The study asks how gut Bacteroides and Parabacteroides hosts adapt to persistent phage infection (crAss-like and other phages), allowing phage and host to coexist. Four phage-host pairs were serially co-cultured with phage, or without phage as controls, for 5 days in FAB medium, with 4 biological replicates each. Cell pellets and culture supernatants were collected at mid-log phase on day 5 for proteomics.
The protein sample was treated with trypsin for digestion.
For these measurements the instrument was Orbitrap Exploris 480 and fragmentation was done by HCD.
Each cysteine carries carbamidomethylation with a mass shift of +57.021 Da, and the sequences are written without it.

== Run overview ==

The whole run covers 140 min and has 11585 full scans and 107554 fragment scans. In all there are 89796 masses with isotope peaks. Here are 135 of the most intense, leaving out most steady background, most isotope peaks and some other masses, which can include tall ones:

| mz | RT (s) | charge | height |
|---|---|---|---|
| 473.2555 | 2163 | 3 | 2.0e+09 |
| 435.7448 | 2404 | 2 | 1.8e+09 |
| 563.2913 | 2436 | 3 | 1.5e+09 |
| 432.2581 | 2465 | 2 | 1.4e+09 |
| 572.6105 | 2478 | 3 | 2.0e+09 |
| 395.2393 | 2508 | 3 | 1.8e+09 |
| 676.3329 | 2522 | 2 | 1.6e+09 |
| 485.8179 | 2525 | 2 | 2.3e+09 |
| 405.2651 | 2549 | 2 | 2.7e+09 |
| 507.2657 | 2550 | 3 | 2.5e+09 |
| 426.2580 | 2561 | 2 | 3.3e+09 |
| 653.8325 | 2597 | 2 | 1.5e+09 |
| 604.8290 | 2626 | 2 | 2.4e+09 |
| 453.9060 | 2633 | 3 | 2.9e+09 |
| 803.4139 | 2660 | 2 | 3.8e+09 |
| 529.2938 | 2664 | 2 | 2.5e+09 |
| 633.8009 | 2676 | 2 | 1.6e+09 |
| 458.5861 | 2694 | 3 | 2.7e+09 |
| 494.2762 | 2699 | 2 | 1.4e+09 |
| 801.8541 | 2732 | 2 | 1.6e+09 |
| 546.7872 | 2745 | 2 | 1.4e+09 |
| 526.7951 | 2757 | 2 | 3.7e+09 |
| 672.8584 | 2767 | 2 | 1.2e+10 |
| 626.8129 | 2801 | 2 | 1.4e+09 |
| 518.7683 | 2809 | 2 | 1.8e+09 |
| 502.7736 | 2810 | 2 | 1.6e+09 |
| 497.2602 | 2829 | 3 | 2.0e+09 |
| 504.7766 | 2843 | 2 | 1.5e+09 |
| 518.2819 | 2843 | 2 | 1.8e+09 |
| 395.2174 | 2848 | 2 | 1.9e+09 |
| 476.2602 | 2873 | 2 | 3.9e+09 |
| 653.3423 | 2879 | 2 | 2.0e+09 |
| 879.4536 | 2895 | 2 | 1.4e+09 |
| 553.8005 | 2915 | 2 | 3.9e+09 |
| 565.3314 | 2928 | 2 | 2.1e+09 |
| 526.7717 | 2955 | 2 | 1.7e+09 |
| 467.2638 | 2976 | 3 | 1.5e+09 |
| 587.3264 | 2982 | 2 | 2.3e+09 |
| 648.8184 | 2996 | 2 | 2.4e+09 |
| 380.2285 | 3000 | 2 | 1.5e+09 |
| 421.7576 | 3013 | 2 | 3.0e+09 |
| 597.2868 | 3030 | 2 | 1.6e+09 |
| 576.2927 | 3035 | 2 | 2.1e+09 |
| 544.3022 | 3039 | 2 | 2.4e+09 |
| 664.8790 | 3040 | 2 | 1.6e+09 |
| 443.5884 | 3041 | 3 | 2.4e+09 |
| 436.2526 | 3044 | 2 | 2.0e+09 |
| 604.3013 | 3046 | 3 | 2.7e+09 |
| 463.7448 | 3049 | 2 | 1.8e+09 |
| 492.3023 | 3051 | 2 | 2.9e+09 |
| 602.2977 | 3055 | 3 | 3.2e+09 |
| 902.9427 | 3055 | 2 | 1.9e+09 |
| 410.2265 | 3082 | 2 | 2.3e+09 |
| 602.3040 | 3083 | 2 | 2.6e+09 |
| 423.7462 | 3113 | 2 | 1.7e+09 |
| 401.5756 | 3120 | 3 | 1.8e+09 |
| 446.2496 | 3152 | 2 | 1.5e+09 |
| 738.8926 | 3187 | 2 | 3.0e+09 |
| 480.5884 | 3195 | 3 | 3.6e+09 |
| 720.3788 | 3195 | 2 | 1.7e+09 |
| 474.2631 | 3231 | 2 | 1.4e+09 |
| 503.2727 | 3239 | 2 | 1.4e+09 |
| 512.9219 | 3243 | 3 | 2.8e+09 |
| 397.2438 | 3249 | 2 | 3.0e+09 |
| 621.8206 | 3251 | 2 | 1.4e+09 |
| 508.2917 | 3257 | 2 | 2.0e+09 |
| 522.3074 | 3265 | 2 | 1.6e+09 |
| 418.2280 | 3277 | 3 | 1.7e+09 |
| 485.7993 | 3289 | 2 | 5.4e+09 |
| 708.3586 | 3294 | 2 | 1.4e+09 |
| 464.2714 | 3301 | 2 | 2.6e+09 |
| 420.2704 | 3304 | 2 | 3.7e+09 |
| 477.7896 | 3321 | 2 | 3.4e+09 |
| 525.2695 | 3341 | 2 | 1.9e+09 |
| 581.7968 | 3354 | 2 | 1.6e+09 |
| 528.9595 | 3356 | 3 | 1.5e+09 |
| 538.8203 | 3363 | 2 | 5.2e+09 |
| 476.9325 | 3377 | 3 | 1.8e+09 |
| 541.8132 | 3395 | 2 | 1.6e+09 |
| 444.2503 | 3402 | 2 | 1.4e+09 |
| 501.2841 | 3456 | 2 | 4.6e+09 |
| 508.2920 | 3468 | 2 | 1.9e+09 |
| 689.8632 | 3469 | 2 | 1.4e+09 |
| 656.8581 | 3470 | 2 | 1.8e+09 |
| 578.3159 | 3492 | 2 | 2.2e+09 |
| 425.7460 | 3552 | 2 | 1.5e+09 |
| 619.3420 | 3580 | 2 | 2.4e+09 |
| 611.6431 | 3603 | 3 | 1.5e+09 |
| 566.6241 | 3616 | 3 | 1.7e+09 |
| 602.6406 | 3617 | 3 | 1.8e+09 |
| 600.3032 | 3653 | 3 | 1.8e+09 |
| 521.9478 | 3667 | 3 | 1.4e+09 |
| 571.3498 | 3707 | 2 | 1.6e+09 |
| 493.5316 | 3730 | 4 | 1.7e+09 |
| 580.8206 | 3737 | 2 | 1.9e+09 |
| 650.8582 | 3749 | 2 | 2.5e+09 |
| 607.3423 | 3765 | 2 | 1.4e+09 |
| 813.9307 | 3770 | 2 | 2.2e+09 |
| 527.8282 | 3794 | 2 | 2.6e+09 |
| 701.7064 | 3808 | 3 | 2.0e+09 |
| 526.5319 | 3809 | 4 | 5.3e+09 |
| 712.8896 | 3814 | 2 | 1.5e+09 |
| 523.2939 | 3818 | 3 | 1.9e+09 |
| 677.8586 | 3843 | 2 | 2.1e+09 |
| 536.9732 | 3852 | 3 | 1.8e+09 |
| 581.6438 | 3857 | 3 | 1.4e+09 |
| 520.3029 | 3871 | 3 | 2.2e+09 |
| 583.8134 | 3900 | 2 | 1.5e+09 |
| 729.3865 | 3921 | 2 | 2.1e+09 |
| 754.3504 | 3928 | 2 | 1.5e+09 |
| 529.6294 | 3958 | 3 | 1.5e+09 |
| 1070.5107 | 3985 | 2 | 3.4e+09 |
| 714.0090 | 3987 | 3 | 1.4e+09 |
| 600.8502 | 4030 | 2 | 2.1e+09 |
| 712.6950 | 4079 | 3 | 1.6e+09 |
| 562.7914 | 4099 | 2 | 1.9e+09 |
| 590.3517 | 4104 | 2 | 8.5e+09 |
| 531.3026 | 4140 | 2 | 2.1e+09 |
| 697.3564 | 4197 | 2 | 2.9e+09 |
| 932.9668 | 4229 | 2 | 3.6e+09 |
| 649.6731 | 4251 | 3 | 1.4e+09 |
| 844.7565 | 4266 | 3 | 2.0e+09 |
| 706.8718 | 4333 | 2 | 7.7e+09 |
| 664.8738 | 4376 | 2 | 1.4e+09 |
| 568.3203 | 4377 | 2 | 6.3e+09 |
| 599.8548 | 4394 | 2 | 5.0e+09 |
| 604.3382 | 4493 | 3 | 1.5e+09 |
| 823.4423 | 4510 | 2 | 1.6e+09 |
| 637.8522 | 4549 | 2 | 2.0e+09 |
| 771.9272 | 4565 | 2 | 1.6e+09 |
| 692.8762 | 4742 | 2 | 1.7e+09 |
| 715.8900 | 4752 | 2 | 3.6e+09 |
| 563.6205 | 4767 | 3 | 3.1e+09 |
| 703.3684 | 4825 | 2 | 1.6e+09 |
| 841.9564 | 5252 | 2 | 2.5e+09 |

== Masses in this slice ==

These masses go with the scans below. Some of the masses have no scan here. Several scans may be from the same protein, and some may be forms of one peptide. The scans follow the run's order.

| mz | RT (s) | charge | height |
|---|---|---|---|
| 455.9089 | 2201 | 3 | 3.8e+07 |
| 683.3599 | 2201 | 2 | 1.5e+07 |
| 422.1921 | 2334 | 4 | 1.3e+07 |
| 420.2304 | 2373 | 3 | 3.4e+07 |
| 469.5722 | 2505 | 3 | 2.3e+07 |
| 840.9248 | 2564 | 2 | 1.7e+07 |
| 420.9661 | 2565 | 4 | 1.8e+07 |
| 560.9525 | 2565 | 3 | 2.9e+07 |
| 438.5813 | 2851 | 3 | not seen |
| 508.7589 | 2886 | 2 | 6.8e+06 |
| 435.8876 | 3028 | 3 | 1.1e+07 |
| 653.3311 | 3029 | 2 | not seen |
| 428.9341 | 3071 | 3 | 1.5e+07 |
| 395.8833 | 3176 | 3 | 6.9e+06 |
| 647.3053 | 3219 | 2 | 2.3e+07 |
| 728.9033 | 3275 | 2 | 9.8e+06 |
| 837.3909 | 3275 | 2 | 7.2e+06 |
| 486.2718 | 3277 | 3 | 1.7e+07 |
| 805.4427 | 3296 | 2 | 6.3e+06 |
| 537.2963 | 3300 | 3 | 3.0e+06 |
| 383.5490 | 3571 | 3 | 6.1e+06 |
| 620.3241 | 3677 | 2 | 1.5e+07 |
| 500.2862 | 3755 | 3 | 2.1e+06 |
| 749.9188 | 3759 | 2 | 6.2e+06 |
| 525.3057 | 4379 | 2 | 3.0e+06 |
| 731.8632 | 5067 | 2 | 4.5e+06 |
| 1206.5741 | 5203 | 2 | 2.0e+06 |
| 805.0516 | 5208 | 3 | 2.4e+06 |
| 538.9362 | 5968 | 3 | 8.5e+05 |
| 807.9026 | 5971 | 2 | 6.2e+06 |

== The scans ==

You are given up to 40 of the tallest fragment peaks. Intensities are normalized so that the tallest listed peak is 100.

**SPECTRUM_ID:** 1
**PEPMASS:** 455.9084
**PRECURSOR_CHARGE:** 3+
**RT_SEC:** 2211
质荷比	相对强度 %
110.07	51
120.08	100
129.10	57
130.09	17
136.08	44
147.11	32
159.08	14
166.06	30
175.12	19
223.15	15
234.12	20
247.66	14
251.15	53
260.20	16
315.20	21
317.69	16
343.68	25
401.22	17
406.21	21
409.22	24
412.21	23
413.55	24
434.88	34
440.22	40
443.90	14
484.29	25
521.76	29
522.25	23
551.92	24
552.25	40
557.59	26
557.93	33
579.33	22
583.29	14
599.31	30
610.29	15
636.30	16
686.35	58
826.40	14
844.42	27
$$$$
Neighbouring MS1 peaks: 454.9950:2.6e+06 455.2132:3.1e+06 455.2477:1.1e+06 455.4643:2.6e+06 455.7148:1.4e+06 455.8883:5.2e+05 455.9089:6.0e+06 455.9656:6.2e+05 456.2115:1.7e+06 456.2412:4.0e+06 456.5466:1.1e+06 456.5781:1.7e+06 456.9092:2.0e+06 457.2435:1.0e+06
Interpretation: IHTGIGTSDSHIK (near certain)
Fragment annotation: 110.07: imm. H, 129.10: y1-H2O, 130.09: y1-NH3, 147.11: y1, 223.15: a2, 251.15: b2, 260.20: y2, 343.68: y6++, 409.22: b4, 484.29: y4, 599.31: y5, 686.35: y6, 826.40: y8-H2O, 844.42: y8

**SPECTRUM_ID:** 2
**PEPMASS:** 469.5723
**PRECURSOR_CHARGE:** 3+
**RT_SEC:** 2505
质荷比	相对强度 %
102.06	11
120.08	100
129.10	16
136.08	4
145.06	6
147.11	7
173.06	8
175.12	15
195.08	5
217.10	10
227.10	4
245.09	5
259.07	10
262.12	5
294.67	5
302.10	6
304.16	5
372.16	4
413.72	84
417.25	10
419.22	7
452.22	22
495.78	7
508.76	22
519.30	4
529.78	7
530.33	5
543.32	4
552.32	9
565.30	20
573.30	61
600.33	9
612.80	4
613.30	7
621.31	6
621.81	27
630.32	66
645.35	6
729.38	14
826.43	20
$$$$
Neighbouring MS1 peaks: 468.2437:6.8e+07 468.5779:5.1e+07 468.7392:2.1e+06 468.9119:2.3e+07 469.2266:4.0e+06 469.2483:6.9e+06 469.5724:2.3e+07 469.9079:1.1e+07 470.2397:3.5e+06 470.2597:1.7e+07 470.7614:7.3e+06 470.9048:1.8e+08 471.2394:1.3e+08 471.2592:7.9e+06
Interpretation: FNSNREEIIER (near certain)
Fragment annotation: 102.06: imm. E, 120.08: imm. F, 175.12: y1, 245.09: b2-NH3, 262.12: b2, 304.16: y2, 417.25: y3, 529.78: y8++, 530.33: y4, 573.30: y9++, 621.31: y10-H2O++, 621.81: y10-NH3++, 630.32: y10++
Likely co-fragmented peptide: IPEGPVAEK/2 at m/z 470.26, with 147.11: y1, 543.32: y5, 600.33: y6, 729.38: y7, 826.43: y8

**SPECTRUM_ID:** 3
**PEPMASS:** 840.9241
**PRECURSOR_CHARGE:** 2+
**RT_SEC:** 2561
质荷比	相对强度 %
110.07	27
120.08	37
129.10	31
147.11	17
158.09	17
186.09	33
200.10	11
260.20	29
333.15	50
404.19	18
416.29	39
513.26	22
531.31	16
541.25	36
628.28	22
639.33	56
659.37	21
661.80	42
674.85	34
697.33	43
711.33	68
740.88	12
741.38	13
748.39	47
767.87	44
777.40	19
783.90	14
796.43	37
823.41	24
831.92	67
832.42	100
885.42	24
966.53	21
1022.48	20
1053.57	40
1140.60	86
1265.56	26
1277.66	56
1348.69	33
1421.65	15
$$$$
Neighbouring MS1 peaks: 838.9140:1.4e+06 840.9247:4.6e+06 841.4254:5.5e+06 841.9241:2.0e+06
Interpretation: NAFAHSSGIHQDGVLK (near certain)
Fragment annotation: 110.07: imm. H, 120.08: imm. F, 129.10: y1-H2O, 147.11: y1, 158.09: a2, 186.09: b2, 260.20: y2, 333.15: b3, 404.19: b4, 416.29: y4, 513.26: a5, 531.31: y5, 541.25: b5, 628.28: b6, 639.33: y12++, 659.37: y6, 661.80: b13++, 674.85: y13++, 711.33: b14++, 748.39: y14++, 767.87: b15++, 783.90: y15++, 796.43: y7, 831.92: p-H2O++, 832.42: p-NH3++, 885.42: b9, 966.53: y9, 1022.48: b10, 1053.57: y10, 1140.60: y11, 1265.56: b12, 1277.66: y12, 1348.69: y13, 1421.65: b14

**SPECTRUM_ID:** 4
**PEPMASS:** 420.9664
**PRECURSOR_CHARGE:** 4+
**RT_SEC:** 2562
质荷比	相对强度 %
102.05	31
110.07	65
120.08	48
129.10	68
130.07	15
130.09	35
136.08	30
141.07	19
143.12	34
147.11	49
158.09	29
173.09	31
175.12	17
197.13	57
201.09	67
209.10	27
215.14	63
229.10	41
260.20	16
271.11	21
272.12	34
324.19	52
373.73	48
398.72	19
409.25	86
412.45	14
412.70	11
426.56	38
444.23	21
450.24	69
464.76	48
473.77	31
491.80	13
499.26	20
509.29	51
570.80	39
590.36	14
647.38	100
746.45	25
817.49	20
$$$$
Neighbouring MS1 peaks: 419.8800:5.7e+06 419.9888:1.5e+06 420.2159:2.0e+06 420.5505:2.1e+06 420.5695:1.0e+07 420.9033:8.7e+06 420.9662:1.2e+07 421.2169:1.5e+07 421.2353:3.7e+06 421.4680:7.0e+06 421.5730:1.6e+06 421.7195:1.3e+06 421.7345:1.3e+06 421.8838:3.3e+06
Interpretation: NAFAHSSGIHQDGVLK (very likely)
Fragment annotation: 110.07: imm. H, 120.08: imm. F, 129.10: y1-H2O, 130.09: y1-NH3, 147.11: y1, 158.09: a2, 260.20: y2, 272.12: internal DGV, 398.72: y7++, 426.56: y12+++, 450.24: y13+++, 499.26: y14+++, 570.80: y11++
Likely co-fragmented peptide: ELAEAVGSTVKR/3 at m/z 420.57, with 175.12: y1, 590.36: y5, 647.38: y6, 746.45: y7, 817.49: y8

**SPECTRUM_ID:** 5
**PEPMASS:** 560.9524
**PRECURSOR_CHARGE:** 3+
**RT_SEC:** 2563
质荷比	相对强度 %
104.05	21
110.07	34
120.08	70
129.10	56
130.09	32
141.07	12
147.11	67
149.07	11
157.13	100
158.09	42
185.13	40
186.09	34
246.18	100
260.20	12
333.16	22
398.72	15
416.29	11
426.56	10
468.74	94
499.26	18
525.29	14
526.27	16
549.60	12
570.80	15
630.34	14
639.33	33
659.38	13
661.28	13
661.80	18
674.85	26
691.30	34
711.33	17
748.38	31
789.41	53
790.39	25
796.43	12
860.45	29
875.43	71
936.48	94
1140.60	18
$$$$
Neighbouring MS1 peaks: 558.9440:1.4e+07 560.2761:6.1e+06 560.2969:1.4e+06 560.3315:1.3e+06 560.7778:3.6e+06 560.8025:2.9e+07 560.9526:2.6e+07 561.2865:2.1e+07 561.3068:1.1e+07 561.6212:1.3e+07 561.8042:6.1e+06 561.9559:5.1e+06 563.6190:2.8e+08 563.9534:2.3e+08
Same neutral mass as scan 4, at another charge and at about the same time. Shared peaks include scan 4's y1, y2, y7++, y11++ and y14+++.
Interpretation: NAFAHSSGIHQDGVLK (near certain)
Fragment annotation: 110.07: imm. H, 120.08: imm. F, 129.10: y1-H2O, 130.09: y1-NH3, 147.11: y1, 158.09: a2, 186.09: b2, 260.20: y2, 333.16: b3, 398.72: y7++, 416.29: y4, 499.26: y14+++, 570.80: y11++, 639.33: y12++, 659.38: y6, 661.80: b13++, 674.85: y13++, 711.33: b14++, 748.38: y14++, 796.43: y7, 1140.60: y11

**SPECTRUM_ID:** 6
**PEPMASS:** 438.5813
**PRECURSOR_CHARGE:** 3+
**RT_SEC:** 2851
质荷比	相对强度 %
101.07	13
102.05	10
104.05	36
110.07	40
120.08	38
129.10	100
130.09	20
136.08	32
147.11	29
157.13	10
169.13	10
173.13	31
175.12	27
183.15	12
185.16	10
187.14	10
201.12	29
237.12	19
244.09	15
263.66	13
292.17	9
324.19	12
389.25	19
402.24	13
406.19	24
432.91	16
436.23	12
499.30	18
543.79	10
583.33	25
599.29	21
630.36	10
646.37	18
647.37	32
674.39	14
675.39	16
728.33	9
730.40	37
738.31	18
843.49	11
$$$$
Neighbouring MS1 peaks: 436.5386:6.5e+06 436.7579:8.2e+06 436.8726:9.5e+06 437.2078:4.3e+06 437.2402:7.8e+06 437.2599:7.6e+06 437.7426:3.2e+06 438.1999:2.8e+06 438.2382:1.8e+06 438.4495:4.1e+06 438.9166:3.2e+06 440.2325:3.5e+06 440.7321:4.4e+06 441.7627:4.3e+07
Interpretation: KVNEIFGHTLR (near certain)
Fragment annotation: 102.05: imm. E, 110.07: imm. H, 120.08: imm. F, 175.12: y1, 263.66: y4++, 292.17: y5++, 389.25: y3, 432.91: p-NH3+++, 543.79: y9++, 583.33: y5, 730.40: y6, 843.49: y7

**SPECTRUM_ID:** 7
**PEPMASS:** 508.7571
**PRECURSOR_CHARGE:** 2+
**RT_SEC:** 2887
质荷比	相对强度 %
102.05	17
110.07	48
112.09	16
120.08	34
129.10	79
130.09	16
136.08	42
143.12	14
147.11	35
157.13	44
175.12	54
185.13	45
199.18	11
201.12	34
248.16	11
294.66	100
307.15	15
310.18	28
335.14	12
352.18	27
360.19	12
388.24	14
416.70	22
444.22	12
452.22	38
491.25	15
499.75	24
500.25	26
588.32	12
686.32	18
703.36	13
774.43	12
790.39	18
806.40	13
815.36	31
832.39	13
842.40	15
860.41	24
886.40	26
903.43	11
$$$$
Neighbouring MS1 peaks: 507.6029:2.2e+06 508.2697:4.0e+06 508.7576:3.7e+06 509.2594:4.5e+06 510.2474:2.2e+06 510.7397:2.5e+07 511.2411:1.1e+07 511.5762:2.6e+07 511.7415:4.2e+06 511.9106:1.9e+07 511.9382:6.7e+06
Interpretation: unassigned

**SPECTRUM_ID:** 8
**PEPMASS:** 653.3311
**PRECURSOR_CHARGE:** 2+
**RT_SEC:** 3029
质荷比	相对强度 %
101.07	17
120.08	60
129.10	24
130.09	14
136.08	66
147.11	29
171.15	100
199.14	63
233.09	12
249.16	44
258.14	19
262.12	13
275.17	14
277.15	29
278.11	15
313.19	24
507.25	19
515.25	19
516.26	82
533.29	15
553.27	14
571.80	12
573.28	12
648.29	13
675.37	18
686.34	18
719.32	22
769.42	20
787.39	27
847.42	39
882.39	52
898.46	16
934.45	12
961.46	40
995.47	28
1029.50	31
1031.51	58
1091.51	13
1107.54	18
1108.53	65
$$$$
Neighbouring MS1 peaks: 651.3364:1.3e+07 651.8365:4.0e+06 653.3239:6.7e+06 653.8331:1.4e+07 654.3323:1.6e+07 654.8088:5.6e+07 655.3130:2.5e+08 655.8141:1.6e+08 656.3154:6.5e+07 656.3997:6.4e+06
Interpretation: YLMEHVSGIEK (near certain)
Fragment annotation: 129.10: y1-H2O, 130.09: y1-NH3, 136.08: imm. Y, 147.11: y1, 249.16: a2, 258.14: y2-H2O, 277.15: b2, 515.25: y9++, 533.29: y5, 571.80: y10++, 769.42: y7, 898.46: y8, 1029.50: y9
Likely co-fragmented peptide: IAQIYACAGANR/2 at m/z 654.33, with 313.19: b3, 648.29: y6, 719.32: y7, 882.39: y8, 995.47: y9

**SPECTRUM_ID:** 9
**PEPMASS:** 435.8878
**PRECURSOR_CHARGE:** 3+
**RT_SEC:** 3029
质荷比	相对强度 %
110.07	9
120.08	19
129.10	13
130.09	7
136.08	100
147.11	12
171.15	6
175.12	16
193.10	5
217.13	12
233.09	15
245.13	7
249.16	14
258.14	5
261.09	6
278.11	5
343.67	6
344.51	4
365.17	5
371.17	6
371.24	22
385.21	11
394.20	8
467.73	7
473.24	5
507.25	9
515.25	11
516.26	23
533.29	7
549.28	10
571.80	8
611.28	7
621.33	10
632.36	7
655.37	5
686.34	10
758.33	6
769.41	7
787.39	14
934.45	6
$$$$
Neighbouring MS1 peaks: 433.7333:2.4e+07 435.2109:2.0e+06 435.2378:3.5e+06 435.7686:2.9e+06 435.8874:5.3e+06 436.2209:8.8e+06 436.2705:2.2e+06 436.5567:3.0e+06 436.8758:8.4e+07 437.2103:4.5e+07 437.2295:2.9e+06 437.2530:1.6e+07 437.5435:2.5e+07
Same neutral mass as scan 8, in a different charge state and at about the same time. Shared peaks include that scan's y1, y5, y7, y9++ and y10++.
Interpretation: YLMEHVSGIEK (near certain)
Fragment annotation: 110.07: imm. H, 129.10: y1-H2O, 130.09: y1-NH3, 136.08: imm. Y, 147.11: y1, 249.16: a2, 258.14: y2-H2O, 385.21: y7++, 515.25: y9++, 533.29: y5, 571.80: y10++, 632.36: y6, 769.41: y7
Likely co-fragmented peptide: YNPFTHTICR/3 at m/z 436.88, with 175.12: y1, 278.11: b2, 549.28: y4, 686.34: y5, 787.39: y6, 934.45: y7

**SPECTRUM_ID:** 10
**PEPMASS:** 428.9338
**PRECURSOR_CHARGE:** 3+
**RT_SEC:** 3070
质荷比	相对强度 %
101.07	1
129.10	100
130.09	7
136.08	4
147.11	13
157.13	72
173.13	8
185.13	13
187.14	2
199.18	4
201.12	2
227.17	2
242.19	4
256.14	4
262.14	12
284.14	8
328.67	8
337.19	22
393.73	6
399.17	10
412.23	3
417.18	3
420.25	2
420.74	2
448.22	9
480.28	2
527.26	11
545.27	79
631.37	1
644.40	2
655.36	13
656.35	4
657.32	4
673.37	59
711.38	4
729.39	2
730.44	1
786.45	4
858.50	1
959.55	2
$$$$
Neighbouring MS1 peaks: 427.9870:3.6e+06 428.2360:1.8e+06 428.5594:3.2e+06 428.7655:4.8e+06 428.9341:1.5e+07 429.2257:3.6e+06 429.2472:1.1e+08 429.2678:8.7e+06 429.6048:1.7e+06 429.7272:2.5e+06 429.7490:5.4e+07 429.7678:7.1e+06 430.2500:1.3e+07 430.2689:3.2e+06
Interpretation: ILVTQVQDLKK (very likely)
Fragment annotation: 101.07: imm. Q, 129.10: y1-H2O, 130.09: y1-NH3, 147.11: y1, 199.18: a2, 227.17: b2, 480.28: y8++, 730.44: y6, 858.50: y7, 959.55: y8

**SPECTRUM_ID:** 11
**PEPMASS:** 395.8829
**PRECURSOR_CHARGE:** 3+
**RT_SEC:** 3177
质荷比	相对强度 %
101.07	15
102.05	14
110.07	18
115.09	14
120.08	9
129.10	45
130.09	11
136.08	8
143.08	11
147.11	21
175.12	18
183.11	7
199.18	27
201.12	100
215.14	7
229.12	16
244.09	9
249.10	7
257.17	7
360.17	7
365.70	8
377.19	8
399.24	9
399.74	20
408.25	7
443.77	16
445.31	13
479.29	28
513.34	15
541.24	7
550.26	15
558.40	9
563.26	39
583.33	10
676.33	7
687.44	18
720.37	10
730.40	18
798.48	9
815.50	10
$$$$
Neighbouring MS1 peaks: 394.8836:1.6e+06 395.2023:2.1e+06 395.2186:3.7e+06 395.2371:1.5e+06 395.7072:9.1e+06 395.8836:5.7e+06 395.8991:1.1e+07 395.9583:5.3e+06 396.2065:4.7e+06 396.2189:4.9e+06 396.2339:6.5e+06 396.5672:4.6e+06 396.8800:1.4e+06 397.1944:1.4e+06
Relative to scan 6, the neutral mass is about 128.10 Da lighter. The peaks in common include scan 6's y1, y5 and y6.
Interpretation: VNEIFGHTLR (very likely)
Fragment annotation: 102.05: imm. E, 110.07: imm. H, 120.08: imm. F, 175.12: y1, 365.70: y6++, 583.33: y5, 730.40: y6

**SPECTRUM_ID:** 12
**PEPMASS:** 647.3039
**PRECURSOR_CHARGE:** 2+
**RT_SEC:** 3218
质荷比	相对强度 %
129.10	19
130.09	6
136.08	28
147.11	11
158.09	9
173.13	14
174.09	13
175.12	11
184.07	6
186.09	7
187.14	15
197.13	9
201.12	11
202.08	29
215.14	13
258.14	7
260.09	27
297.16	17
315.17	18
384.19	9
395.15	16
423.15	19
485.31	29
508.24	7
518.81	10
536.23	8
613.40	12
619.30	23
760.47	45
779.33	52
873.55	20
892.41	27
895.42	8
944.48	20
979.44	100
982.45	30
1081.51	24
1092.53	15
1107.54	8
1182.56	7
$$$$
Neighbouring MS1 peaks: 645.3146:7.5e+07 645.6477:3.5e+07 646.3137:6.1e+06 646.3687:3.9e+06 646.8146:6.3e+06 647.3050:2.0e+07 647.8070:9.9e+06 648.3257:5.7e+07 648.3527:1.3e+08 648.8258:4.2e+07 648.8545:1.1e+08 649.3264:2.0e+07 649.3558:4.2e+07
Interpretation: NSISLCGNCLR (near certain)
Fragment annotation: 158.09: y1-NH3, 173.13: internal SI-CO, 174.09: a2, 175.12: y1, 184.07: b2-H2O, 201.12: internal SI, 202.08: b2, 297.16: b3-H2O, 315.17: b3, 384.19: b4-H2O, 619.30: y5, 779.33: y6, 892.41: y7, 979.44: y8, 1092.53: y9

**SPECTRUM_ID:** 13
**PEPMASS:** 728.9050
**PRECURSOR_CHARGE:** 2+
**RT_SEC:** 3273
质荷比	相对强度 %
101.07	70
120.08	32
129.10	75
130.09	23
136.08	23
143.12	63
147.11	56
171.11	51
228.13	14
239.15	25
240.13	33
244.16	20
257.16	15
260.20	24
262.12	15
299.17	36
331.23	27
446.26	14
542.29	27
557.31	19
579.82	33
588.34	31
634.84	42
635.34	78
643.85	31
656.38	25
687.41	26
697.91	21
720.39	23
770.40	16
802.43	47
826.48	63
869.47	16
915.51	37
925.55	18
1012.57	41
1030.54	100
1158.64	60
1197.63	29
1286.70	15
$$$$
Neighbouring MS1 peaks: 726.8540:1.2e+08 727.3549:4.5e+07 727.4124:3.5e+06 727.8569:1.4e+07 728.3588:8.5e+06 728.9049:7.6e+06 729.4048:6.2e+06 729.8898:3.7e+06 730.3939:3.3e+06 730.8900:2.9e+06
Interpretation: AVQKDIDVAADALK (near certain)
Fragment annotation: 101.07: imm. Q, 129.10: y1-H2O, 130.09: y1-NH3, 143.12: a2, 147.11: y1, 171.11: b2, 228.13: internal VQ, 257.16: internal QK, 260.20: y2, 299.17: b3, 331.23: y3, 446.26: y4, 542.29: b5, 579.82: y11++, 588.34: y6, 634.84: y12-H2O++, 635.34: y12-NH3++, 643.85: y12++, 687.41: y7, 720.39: p-NH3++, 770.40: b7, 802.43: y8, 869.47: b8, 915.51: y9, 1030.54: y10, 1158.64: y11, 1286.70: y12
Likely co-fragmented peptide: FNGQSVGIVANQPK/2 at m/z 729.89, with 244.16: y2, 262.12: b2, 557.31: y5, 826.48: y8, 925.55: y9, 1012.57: y10

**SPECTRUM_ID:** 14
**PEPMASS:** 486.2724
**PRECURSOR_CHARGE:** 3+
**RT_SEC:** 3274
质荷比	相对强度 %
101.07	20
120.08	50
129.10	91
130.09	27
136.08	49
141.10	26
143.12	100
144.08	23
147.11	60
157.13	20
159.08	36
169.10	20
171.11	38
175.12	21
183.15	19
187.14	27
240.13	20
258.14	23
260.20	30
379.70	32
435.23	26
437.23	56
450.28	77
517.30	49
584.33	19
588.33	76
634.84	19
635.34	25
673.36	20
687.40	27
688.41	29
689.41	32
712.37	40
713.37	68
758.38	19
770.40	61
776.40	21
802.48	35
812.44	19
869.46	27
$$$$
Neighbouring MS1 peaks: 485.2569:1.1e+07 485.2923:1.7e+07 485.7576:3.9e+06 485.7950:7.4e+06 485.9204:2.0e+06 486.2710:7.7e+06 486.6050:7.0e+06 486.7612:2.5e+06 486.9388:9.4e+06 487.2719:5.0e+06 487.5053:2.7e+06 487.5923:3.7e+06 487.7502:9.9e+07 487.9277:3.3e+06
Same neutral mass as scan 13, in a different charge state and at about the same time. Shared peaks include scan 13's b2, b7, y1, y2, y6 and y7.
Interpretation: AVQKDIDVAADALK (very likely)
Fragment annotation: 101.07: imm. Q, 129.10: y1-H2O, 130.09: y1-NH3, 143.12: a2, 147.11: y1, 171.11: b2, 260.20: y2, 517.30: y5, 588.33: y6, 634.84: y12-H2O++, 635.34: y12-NH3++, 687.40: y7, 770.40: b7

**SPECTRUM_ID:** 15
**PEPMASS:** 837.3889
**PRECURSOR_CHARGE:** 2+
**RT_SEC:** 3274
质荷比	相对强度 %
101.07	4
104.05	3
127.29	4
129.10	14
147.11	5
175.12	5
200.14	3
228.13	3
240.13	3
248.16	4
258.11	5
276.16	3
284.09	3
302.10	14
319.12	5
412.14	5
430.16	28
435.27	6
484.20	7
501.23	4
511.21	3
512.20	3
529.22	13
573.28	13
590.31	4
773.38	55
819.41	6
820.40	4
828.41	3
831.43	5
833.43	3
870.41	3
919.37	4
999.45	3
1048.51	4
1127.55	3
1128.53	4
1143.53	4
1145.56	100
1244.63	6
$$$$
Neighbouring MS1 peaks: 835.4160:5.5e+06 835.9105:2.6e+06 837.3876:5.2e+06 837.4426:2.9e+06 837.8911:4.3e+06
Interpretation: DGEQVPGCQLNTVEK (near certain)
Fragment annotation: 101.07: imm. Q, 129.10: y1-H2O, 147.11: y1, 200.14: internal QV-CO, 228.13: internal QV, 258.11: internal EQ, 276.16: y2, 284.09: b3-H2O, 302.10: b3, 412.14: b4-H2O, 430.16: b4, 501.23: a5, 511.21: b5-H2O, 512.20: b5-NH3, 529.22: b5, 573.28: y10++, 590.31: y5, 1048.51: y9, 1127.55: y10-H2O, 1128.53: y10-NH3, 1145.56: y10, 1244.63: y11

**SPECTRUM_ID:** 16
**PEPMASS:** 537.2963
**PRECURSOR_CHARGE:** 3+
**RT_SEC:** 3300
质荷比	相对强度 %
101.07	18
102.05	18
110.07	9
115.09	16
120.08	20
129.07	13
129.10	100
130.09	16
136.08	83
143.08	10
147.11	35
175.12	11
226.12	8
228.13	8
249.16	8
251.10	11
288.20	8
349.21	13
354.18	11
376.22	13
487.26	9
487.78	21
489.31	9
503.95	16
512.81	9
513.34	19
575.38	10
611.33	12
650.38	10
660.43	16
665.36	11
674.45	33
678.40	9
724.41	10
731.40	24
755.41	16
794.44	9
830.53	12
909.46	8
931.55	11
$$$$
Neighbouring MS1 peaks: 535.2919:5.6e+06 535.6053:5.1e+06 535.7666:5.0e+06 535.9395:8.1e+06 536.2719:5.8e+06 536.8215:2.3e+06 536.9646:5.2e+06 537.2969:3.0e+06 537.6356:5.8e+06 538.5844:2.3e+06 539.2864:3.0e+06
Interpretation: IKYPYNVNQLTQK with an M+1 precursor (very likely)
Fragment annotation: 101.07: imm. Q, 129.10: y1-H2O, 130.09: y1-NH3, 136.08: imm. Y, 147.11: y1, 376.22: y3, 489.31: y4, 665.36: b5, 731.40: y6

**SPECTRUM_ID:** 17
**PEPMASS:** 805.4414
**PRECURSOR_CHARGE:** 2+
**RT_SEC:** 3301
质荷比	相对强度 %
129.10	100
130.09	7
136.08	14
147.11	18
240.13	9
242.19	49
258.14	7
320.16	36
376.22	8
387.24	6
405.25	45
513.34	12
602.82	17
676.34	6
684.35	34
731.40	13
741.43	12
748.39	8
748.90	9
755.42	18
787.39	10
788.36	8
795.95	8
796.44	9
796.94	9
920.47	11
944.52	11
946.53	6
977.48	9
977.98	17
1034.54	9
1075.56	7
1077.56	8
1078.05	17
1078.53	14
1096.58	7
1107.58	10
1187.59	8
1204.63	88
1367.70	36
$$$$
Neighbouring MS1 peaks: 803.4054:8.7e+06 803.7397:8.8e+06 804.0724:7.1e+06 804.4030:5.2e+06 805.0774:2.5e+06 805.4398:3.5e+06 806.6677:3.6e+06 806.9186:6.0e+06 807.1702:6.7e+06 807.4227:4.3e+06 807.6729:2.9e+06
Interpretation: IKYPYNVNQLTQK with an M+1 precursor (near certain)
Fragment annotation: 129.10: y1-H2O, 130.09: y1-NH3, 136.08: imm. Y, 147.11: y1, 242.19: b2, 258.14: y2-NH3, 376.22: y3, 387.24: b3-H2O, 405.25: b3, 602.82: y10++, 684.35: y11++, 731.40: y6, 748.39: y12++, 748.90: y12++ isotope, 944.52: y8, 1107.58: y9, 1204.63: y10, 1367.70: y11

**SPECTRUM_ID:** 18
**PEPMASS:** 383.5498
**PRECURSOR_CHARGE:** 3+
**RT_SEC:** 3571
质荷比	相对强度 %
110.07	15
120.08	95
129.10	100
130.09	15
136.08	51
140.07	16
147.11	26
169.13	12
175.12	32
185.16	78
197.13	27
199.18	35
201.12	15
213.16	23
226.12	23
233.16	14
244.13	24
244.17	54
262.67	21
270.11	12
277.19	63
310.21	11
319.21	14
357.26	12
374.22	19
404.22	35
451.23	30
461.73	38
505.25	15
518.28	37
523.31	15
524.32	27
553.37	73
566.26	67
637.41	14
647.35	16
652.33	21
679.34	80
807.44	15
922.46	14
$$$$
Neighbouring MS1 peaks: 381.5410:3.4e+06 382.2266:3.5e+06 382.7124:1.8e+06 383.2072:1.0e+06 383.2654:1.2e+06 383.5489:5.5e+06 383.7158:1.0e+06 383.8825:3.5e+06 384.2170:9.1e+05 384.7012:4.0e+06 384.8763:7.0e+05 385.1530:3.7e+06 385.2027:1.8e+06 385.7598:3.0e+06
Interpretation: LLDKIDFER (near certain)
Fragment annotation: 120.08: imm. F, 175.12: y1, 199.18: a2, 226.12: y3++, 404.22: y6++, 451.23: y3, 461.73: y7++, 518.28: y8++, 566.26: y4, 679.34: y5, 807.44: y6, 922.46: y7

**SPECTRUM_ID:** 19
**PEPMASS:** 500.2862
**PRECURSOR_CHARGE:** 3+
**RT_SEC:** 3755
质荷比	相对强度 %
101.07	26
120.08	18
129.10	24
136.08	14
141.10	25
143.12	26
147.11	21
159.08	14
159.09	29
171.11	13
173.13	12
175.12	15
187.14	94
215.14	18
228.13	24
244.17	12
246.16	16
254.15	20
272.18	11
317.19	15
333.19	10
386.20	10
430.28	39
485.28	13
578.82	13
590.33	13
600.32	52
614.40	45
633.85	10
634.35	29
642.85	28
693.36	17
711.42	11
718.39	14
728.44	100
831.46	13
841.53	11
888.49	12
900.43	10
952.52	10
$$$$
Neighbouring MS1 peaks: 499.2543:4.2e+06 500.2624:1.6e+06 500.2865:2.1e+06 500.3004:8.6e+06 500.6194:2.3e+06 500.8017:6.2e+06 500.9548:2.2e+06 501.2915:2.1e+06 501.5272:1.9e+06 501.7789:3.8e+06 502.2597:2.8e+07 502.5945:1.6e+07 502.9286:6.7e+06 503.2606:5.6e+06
Interpretation: TLQELTRPNIWK (very likely)
Fragment annotation: 101.07: imm. Q, 129.10: y1-H2O, 147.11: y1, 159.09: imm. W, 187.14: a2, 215.14: b2, 333.19: y2, 578.82: y9++, 633.85: y10-H2O++, 634.35: y10-NH3++, 642.85: y10++
Likely co-fragmented peptide: ASINLALAAR/2 at m/z 500.30, with 159.08: b2, 175.12: y1, 246.16: y2, 317.19: y3, 386.20: b4, 430.28: y4, 614.40: y6, 728.44: y7, 841.53: y8

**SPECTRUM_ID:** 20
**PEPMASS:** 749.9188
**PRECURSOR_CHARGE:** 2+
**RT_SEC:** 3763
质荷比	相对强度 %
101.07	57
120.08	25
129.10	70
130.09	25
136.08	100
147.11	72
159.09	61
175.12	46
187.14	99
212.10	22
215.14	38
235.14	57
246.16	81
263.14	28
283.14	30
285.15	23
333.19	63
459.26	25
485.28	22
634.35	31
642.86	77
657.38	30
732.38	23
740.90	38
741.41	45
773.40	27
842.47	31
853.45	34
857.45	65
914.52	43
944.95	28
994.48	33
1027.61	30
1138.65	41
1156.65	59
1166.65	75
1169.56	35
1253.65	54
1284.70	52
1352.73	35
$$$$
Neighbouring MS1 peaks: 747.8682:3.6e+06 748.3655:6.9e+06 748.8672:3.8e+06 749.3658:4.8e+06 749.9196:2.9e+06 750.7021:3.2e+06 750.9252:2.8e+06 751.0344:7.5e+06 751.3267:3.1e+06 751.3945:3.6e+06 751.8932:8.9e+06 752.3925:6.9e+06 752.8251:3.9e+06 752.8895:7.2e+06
Same neutral mass as scan 19, at another charge and at about the same time. Shared peaks include that scan's b2, y1, y2 and y10++.
Interpretation: TLQELTRPNIWK (near certain)
Fragment annotation: 101.07: imm. Q, 129.10: y1-H2O, 130.09: y1-NH3, 147.11: y1, 159.09: imm. W, 187.14: a2, 212.10: internal PN, 215.14: b2, 333.19: y2, 634.35: y10-NH3++, 642.86: y10++, 657.38: y5, 741.41: p-NH3++, 842.47: b7, 914.52: y7, 1027.61: y8, 1138.65: y9-H2O, 1156.65: y9, 1166.65: b10, 1284.70: y10, 1352.73: b11

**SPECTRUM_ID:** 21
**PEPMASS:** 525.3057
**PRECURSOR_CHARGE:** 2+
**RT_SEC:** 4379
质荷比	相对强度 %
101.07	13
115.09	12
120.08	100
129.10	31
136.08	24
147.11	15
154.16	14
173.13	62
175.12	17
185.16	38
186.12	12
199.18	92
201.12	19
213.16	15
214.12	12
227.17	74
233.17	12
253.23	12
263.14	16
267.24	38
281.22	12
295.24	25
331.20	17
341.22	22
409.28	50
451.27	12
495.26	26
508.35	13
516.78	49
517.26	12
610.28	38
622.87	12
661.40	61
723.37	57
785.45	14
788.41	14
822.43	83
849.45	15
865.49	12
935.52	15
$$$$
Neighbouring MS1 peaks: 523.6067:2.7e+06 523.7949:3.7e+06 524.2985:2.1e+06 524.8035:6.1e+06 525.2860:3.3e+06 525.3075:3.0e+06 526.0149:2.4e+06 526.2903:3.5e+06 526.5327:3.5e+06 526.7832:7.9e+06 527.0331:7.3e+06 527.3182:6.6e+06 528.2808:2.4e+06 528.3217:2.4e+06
Interpretation: LLVIDGGFSK with an M+1 precursor (near certain)
Fragment annotation: 120.08: imm. F, 129.10: y1-H2O, 147.11: y1, 185.16: internal LV-CO, 199.18: a2, 213.16: internal LV, 227.17: b2, 495.26: y5, 610.28: y6, 723.37: y7, 822.43: y8, 935.52: y9

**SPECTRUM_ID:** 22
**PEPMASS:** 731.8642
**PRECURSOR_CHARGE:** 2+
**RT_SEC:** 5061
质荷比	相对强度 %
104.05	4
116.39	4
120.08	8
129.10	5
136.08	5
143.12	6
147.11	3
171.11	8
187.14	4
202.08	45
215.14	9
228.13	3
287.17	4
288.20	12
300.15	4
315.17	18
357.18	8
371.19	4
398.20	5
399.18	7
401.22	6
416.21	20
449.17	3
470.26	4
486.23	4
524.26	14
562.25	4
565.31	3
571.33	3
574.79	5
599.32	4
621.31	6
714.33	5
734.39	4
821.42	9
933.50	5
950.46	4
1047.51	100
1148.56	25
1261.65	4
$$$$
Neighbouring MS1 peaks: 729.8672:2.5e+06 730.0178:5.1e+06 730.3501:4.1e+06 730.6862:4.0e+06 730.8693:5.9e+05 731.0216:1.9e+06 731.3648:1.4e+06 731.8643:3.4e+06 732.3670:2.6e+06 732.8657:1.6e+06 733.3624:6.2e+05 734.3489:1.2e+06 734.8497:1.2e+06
Interpretation: SNITPESIMSDLR (near certain)
Fragment annotation: 104.05: imm. M, 187.14: internal IT-CO, 202.08: b2, 215.14: internal IT, 228.13: internal NI, 287.17: a3, 288.20: y2, 315.17: b3, 398.20: b4-H2O, 416.21: b4, 524.26: y9++, 574.79: y10++, 621.31: y5, 734.39: y6, 821.42: y7, 950.46: y8, 1047.51: y9, 1148.56: y10, 1261.65: y11

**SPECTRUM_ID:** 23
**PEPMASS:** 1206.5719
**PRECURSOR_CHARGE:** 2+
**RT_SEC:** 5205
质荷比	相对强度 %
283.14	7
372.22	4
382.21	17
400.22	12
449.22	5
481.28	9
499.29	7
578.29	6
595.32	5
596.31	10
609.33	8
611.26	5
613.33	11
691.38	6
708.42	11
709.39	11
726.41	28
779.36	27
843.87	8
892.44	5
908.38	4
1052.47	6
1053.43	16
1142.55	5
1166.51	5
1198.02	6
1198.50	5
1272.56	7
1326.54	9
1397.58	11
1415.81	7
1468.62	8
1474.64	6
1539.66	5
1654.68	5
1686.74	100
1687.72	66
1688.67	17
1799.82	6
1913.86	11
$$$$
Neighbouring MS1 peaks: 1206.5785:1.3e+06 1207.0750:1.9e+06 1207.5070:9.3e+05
Interpretation: AGATVVNIPDTTGYCLPDEYGAK (very likely)
Fragment annotation: 283.14: b4-H2O, 372.22: a5, 382.21: b5-H2O, 400.22: b5, 481.28: b6-H2O, 499.29: b6, 595.32: b7-H2O, 596.31: b7-NH3, 613.33: b7, 709.39: b8-NH3, 726.41: b8, 779.36: y7, 843.87: y15++, 892.44: y8, 1052.47: y9, 1142.55: y21++, 1198.50: y10-NH3, 1272.56: y11, 1474.64: y13, 1686.74: y15, 1799.82: y16, 1913.86: y17

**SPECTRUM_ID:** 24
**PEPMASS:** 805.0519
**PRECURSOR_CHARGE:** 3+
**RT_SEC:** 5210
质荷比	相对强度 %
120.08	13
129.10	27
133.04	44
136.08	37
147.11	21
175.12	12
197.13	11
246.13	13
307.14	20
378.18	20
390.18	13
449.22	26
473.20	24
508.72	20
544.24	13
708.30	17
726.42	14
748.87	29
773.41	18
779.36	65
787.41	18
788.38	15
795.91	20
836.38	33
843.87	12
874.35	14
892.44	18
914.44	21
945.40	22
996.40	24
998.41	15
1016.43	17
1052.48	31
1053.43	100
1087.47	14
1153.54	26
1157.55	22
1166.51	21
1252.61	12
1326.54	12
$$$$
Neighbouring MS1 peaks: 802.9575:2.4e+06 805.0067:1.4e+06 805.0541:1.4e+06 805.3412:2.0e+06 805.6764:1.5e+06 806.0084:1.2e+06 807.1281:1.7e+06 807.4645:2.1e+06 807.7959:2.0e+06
Interpretation: AGATVVNIPDTTGYCLPDEYGAK with an M+1 precursor (toss-up)
Fragment annotation: 129.10: y1-H2O, 133.04: imm. C(cam), 136.08: imm. Y, 147.11: y1, 390.18: y7++, 726.42: b8, 779.36: y7, 843.87: y15++, 892.44: y8, 1052.48: y9

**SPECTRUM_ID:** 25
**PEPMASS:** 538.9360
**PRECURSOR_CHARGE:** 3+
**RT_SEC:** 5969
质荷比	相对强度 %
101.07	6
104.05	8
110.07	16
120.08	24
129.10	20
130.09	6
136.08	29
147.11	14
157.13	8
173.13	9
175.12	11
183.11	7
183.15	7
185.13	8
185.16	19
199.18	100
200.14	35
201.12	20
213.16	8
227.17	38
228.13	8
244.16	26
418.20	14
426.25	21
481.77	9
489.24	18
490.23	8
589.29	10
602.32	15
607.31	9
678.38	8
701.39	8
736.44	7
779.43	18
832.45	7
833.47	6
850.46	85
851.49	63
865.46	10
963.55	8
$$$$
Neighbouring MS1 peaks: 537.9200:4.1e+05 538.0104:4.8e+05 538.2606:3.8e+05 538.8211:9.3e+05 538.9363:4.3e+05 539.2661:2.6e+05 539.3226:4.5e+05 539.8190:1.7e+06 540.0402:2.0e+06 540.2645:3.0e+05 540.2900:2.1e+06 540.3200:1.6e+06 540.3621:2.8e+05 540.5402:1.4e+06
Interpretation: DINDDDILVLAGADR (very likely)
Fragment annotation: 175.12: y1, 201.12: a2, 418.20: y4, 489.24: y5, 602.32: y6, 701.39: y7
Likely co-fragmented peptide: LIATATYVPK/2 at m/z 538.82, with 147.11: y1, 227.17: b2, 244.16: y2, 678.38: y6, 779.43: y7, 850.46: y8, 963.55: y9

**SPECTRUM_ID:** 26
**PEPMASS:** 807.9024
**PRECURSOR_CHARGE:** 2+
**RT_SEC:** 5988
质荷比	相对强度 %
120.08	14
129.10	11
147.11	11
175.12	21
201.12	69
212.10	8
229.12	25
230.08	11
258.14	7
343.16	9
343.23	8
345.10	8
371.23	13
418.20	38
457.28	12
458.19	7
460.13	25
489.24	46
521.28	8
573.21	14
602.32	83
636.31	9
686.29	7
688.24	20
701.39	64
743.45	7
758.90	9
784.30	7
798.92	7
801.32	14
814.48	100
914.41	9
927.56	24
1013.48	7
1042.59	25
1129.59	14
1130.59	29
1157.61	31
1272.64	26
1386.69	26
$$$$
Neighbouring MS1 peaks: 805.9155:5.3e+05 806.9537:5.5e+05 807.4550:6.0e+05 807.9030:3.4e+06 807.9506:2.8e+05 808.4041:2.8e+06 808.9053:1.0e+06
Same neutral mass as scan 25, at another charge and at about the same time. The peaks in common include scan 25's y1, y4, y5, y6 and y7.
Interpretation: DINDDDILVLAGADR (near certain)
Fragment annotation: 175.12: y1, 201.12: a2, 229.12: b2, 230.08: internal ND, 343.16: b3, 345.10: internal NDD, 418.20: y4, 458.19: b4, 460.13: internal NDDD, 489.24: y5, 573.21: b5, 602.32: y6, 688.24: b6, 701.39: y7, 784.30: b7-NH3, 801.32: b7, 814.48: y8, 914.41: b8, 927.56: y9, 1013.48: b9, 1042.59: y10, 1157.61: y11, 1272.64: y12, 1386.69: y13

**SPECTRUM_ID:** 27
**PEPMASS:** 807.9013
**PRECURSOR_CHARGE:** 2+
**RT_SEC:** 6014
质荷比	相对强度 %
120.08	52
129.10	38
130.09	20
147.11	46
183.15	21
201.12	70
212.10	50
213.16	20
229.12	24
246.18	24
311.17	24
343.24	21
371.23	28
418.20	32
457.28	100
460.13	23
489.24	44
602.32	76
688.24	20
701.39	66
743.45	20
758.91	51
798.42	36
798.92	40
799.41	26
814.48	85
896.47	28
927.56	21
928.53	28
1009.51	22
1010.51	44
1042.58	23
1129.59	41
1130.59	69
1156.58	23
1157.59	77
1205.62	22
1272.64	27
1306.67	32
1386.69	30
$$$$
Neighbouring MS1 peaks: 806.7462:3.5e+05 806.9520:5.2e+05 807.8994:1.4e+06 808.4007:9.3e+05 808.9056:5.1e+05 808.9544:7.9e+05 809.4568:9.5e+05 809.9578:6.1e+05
The same neutral mass as scan 25, at another charge. The peaks in common include scan 25's y4, y5, y6 and y7.
Interpretation: DINDDDILVLAGADR (near certain)
Fragment annotation: 201.12: a2, 229.12: b2, 418.20: y4, 460.13: internal NDDD, 489.24: y5, 602.32: y6, 688.24: b6, 701.39: y7, 814.48: y8, 927.56: y9, 1042.58: y10, 1272.64: y12, 1386.69: y13

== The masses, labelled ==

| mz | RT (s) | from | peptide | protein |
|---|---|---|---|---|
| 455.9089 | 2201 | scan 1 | IHTGIGTSDSHIK | leuA |
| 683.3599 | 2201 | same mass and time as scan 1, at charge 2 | IHTGIGTSDSHIK | leuA |
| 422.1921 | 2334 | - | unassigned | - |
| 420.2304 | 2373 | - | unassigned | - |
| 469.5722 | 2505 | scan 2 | FNSNREEIIER | leuA |
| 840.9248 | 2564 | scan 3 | NAFAHSSGIHQDGVLK | leuA |
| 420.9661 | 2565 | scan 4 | NAFAHSSGIHQDGVLK | leuA |
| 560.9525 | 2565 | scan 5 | NAFAHSSGIHQDGVLK | leuA |
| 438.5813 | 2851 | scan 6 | KVNEIFGHTLR | fbp |
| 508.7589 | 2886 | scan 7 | unassigned | - |
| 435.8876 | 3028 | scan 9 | YLMEHVSGIEK | leuA |
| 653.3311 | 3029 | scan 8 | YLMEHVSGIEK | leuA |
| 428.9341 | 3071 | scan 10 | ILVTQVQDLKK | fbp |
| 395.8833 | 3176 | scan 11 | VNEIFGHTLR | fbp |
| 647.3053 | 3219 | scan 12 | NSISLCGNCLR | hisC |
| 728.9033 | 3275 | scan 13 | AVQKDIDVAADALK | leuA |
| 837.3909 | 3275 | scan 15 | DGEQVPGCQLNTVEK | leuA |
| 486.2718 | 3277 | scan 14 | AVQKDIDVAADALK | leuA |
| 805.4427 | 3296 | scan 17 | IKYPYNVNQLTQK with an M+1 precursor | hisC |
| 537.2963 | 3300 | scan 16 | IKYPYNVNQLTQK with an M+1 precursor | hisC |
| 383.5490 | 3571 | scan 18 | LLDKIDFER | fbp |
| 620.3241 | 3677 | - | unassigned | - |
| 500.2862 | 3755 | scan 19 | TLQELTRPNIWK | hisC |
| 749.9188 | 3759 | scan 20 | TLQELTRPNIWK | hisC |
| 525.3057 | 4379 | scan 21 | LLVIDGGFSK with an M+1 precursor | fbp |
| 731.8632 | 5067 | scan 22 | SNITPESIMSDLR | fbp |
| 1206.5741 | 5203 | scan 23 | AGATVVNIPDTTGYCLPDEYGAK | leuA |
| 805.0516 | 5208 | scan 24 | AGATVVNIPDTTGYCLPDEYGAK with an M+1 precursor (uncertain) | leuA, if the peptide is right |
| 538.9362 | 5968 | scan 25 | DINDDDILVLAGADR | leuA |
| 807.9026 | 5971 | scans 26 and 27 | DINDDDILVLAGADR | leuA |

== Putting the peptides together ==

- Scans 1, 2, 3, 4, 5, 8, 9, 13, 14, 15, 23, 25, 26 and 27: 8 peptides of 2-isopropylmalate synthase (leuA, A0A412Y5U1, Bacteroides intestinalis). These scans cover residues 14-28, 76-89, 96-108, 111-121, 161-183, 186-196, 290-305 and 368-382 of its 498 residues. Scan 24 may belong here too.
- Scans 6, 10, 11, 18, 21 and 22: 6 peptides of Fructose-1,6-bisphosphatase class 3 (fbp, A0AB37MBZ8, Bacteroides intestinalis). These scans cover residues 2-14, 74-84, 342-350, 563-572 and 637-647 of its 660 residues.
- Scans 12, 16, 17, 19 and 20: 3 peptides of Histidinol-phosphate aminotransferase (hisC, A0A414LLN9, Bacteroides intestinalis). These scans cover residues 3-14, 231-243 and 315-325 of its 346 residues.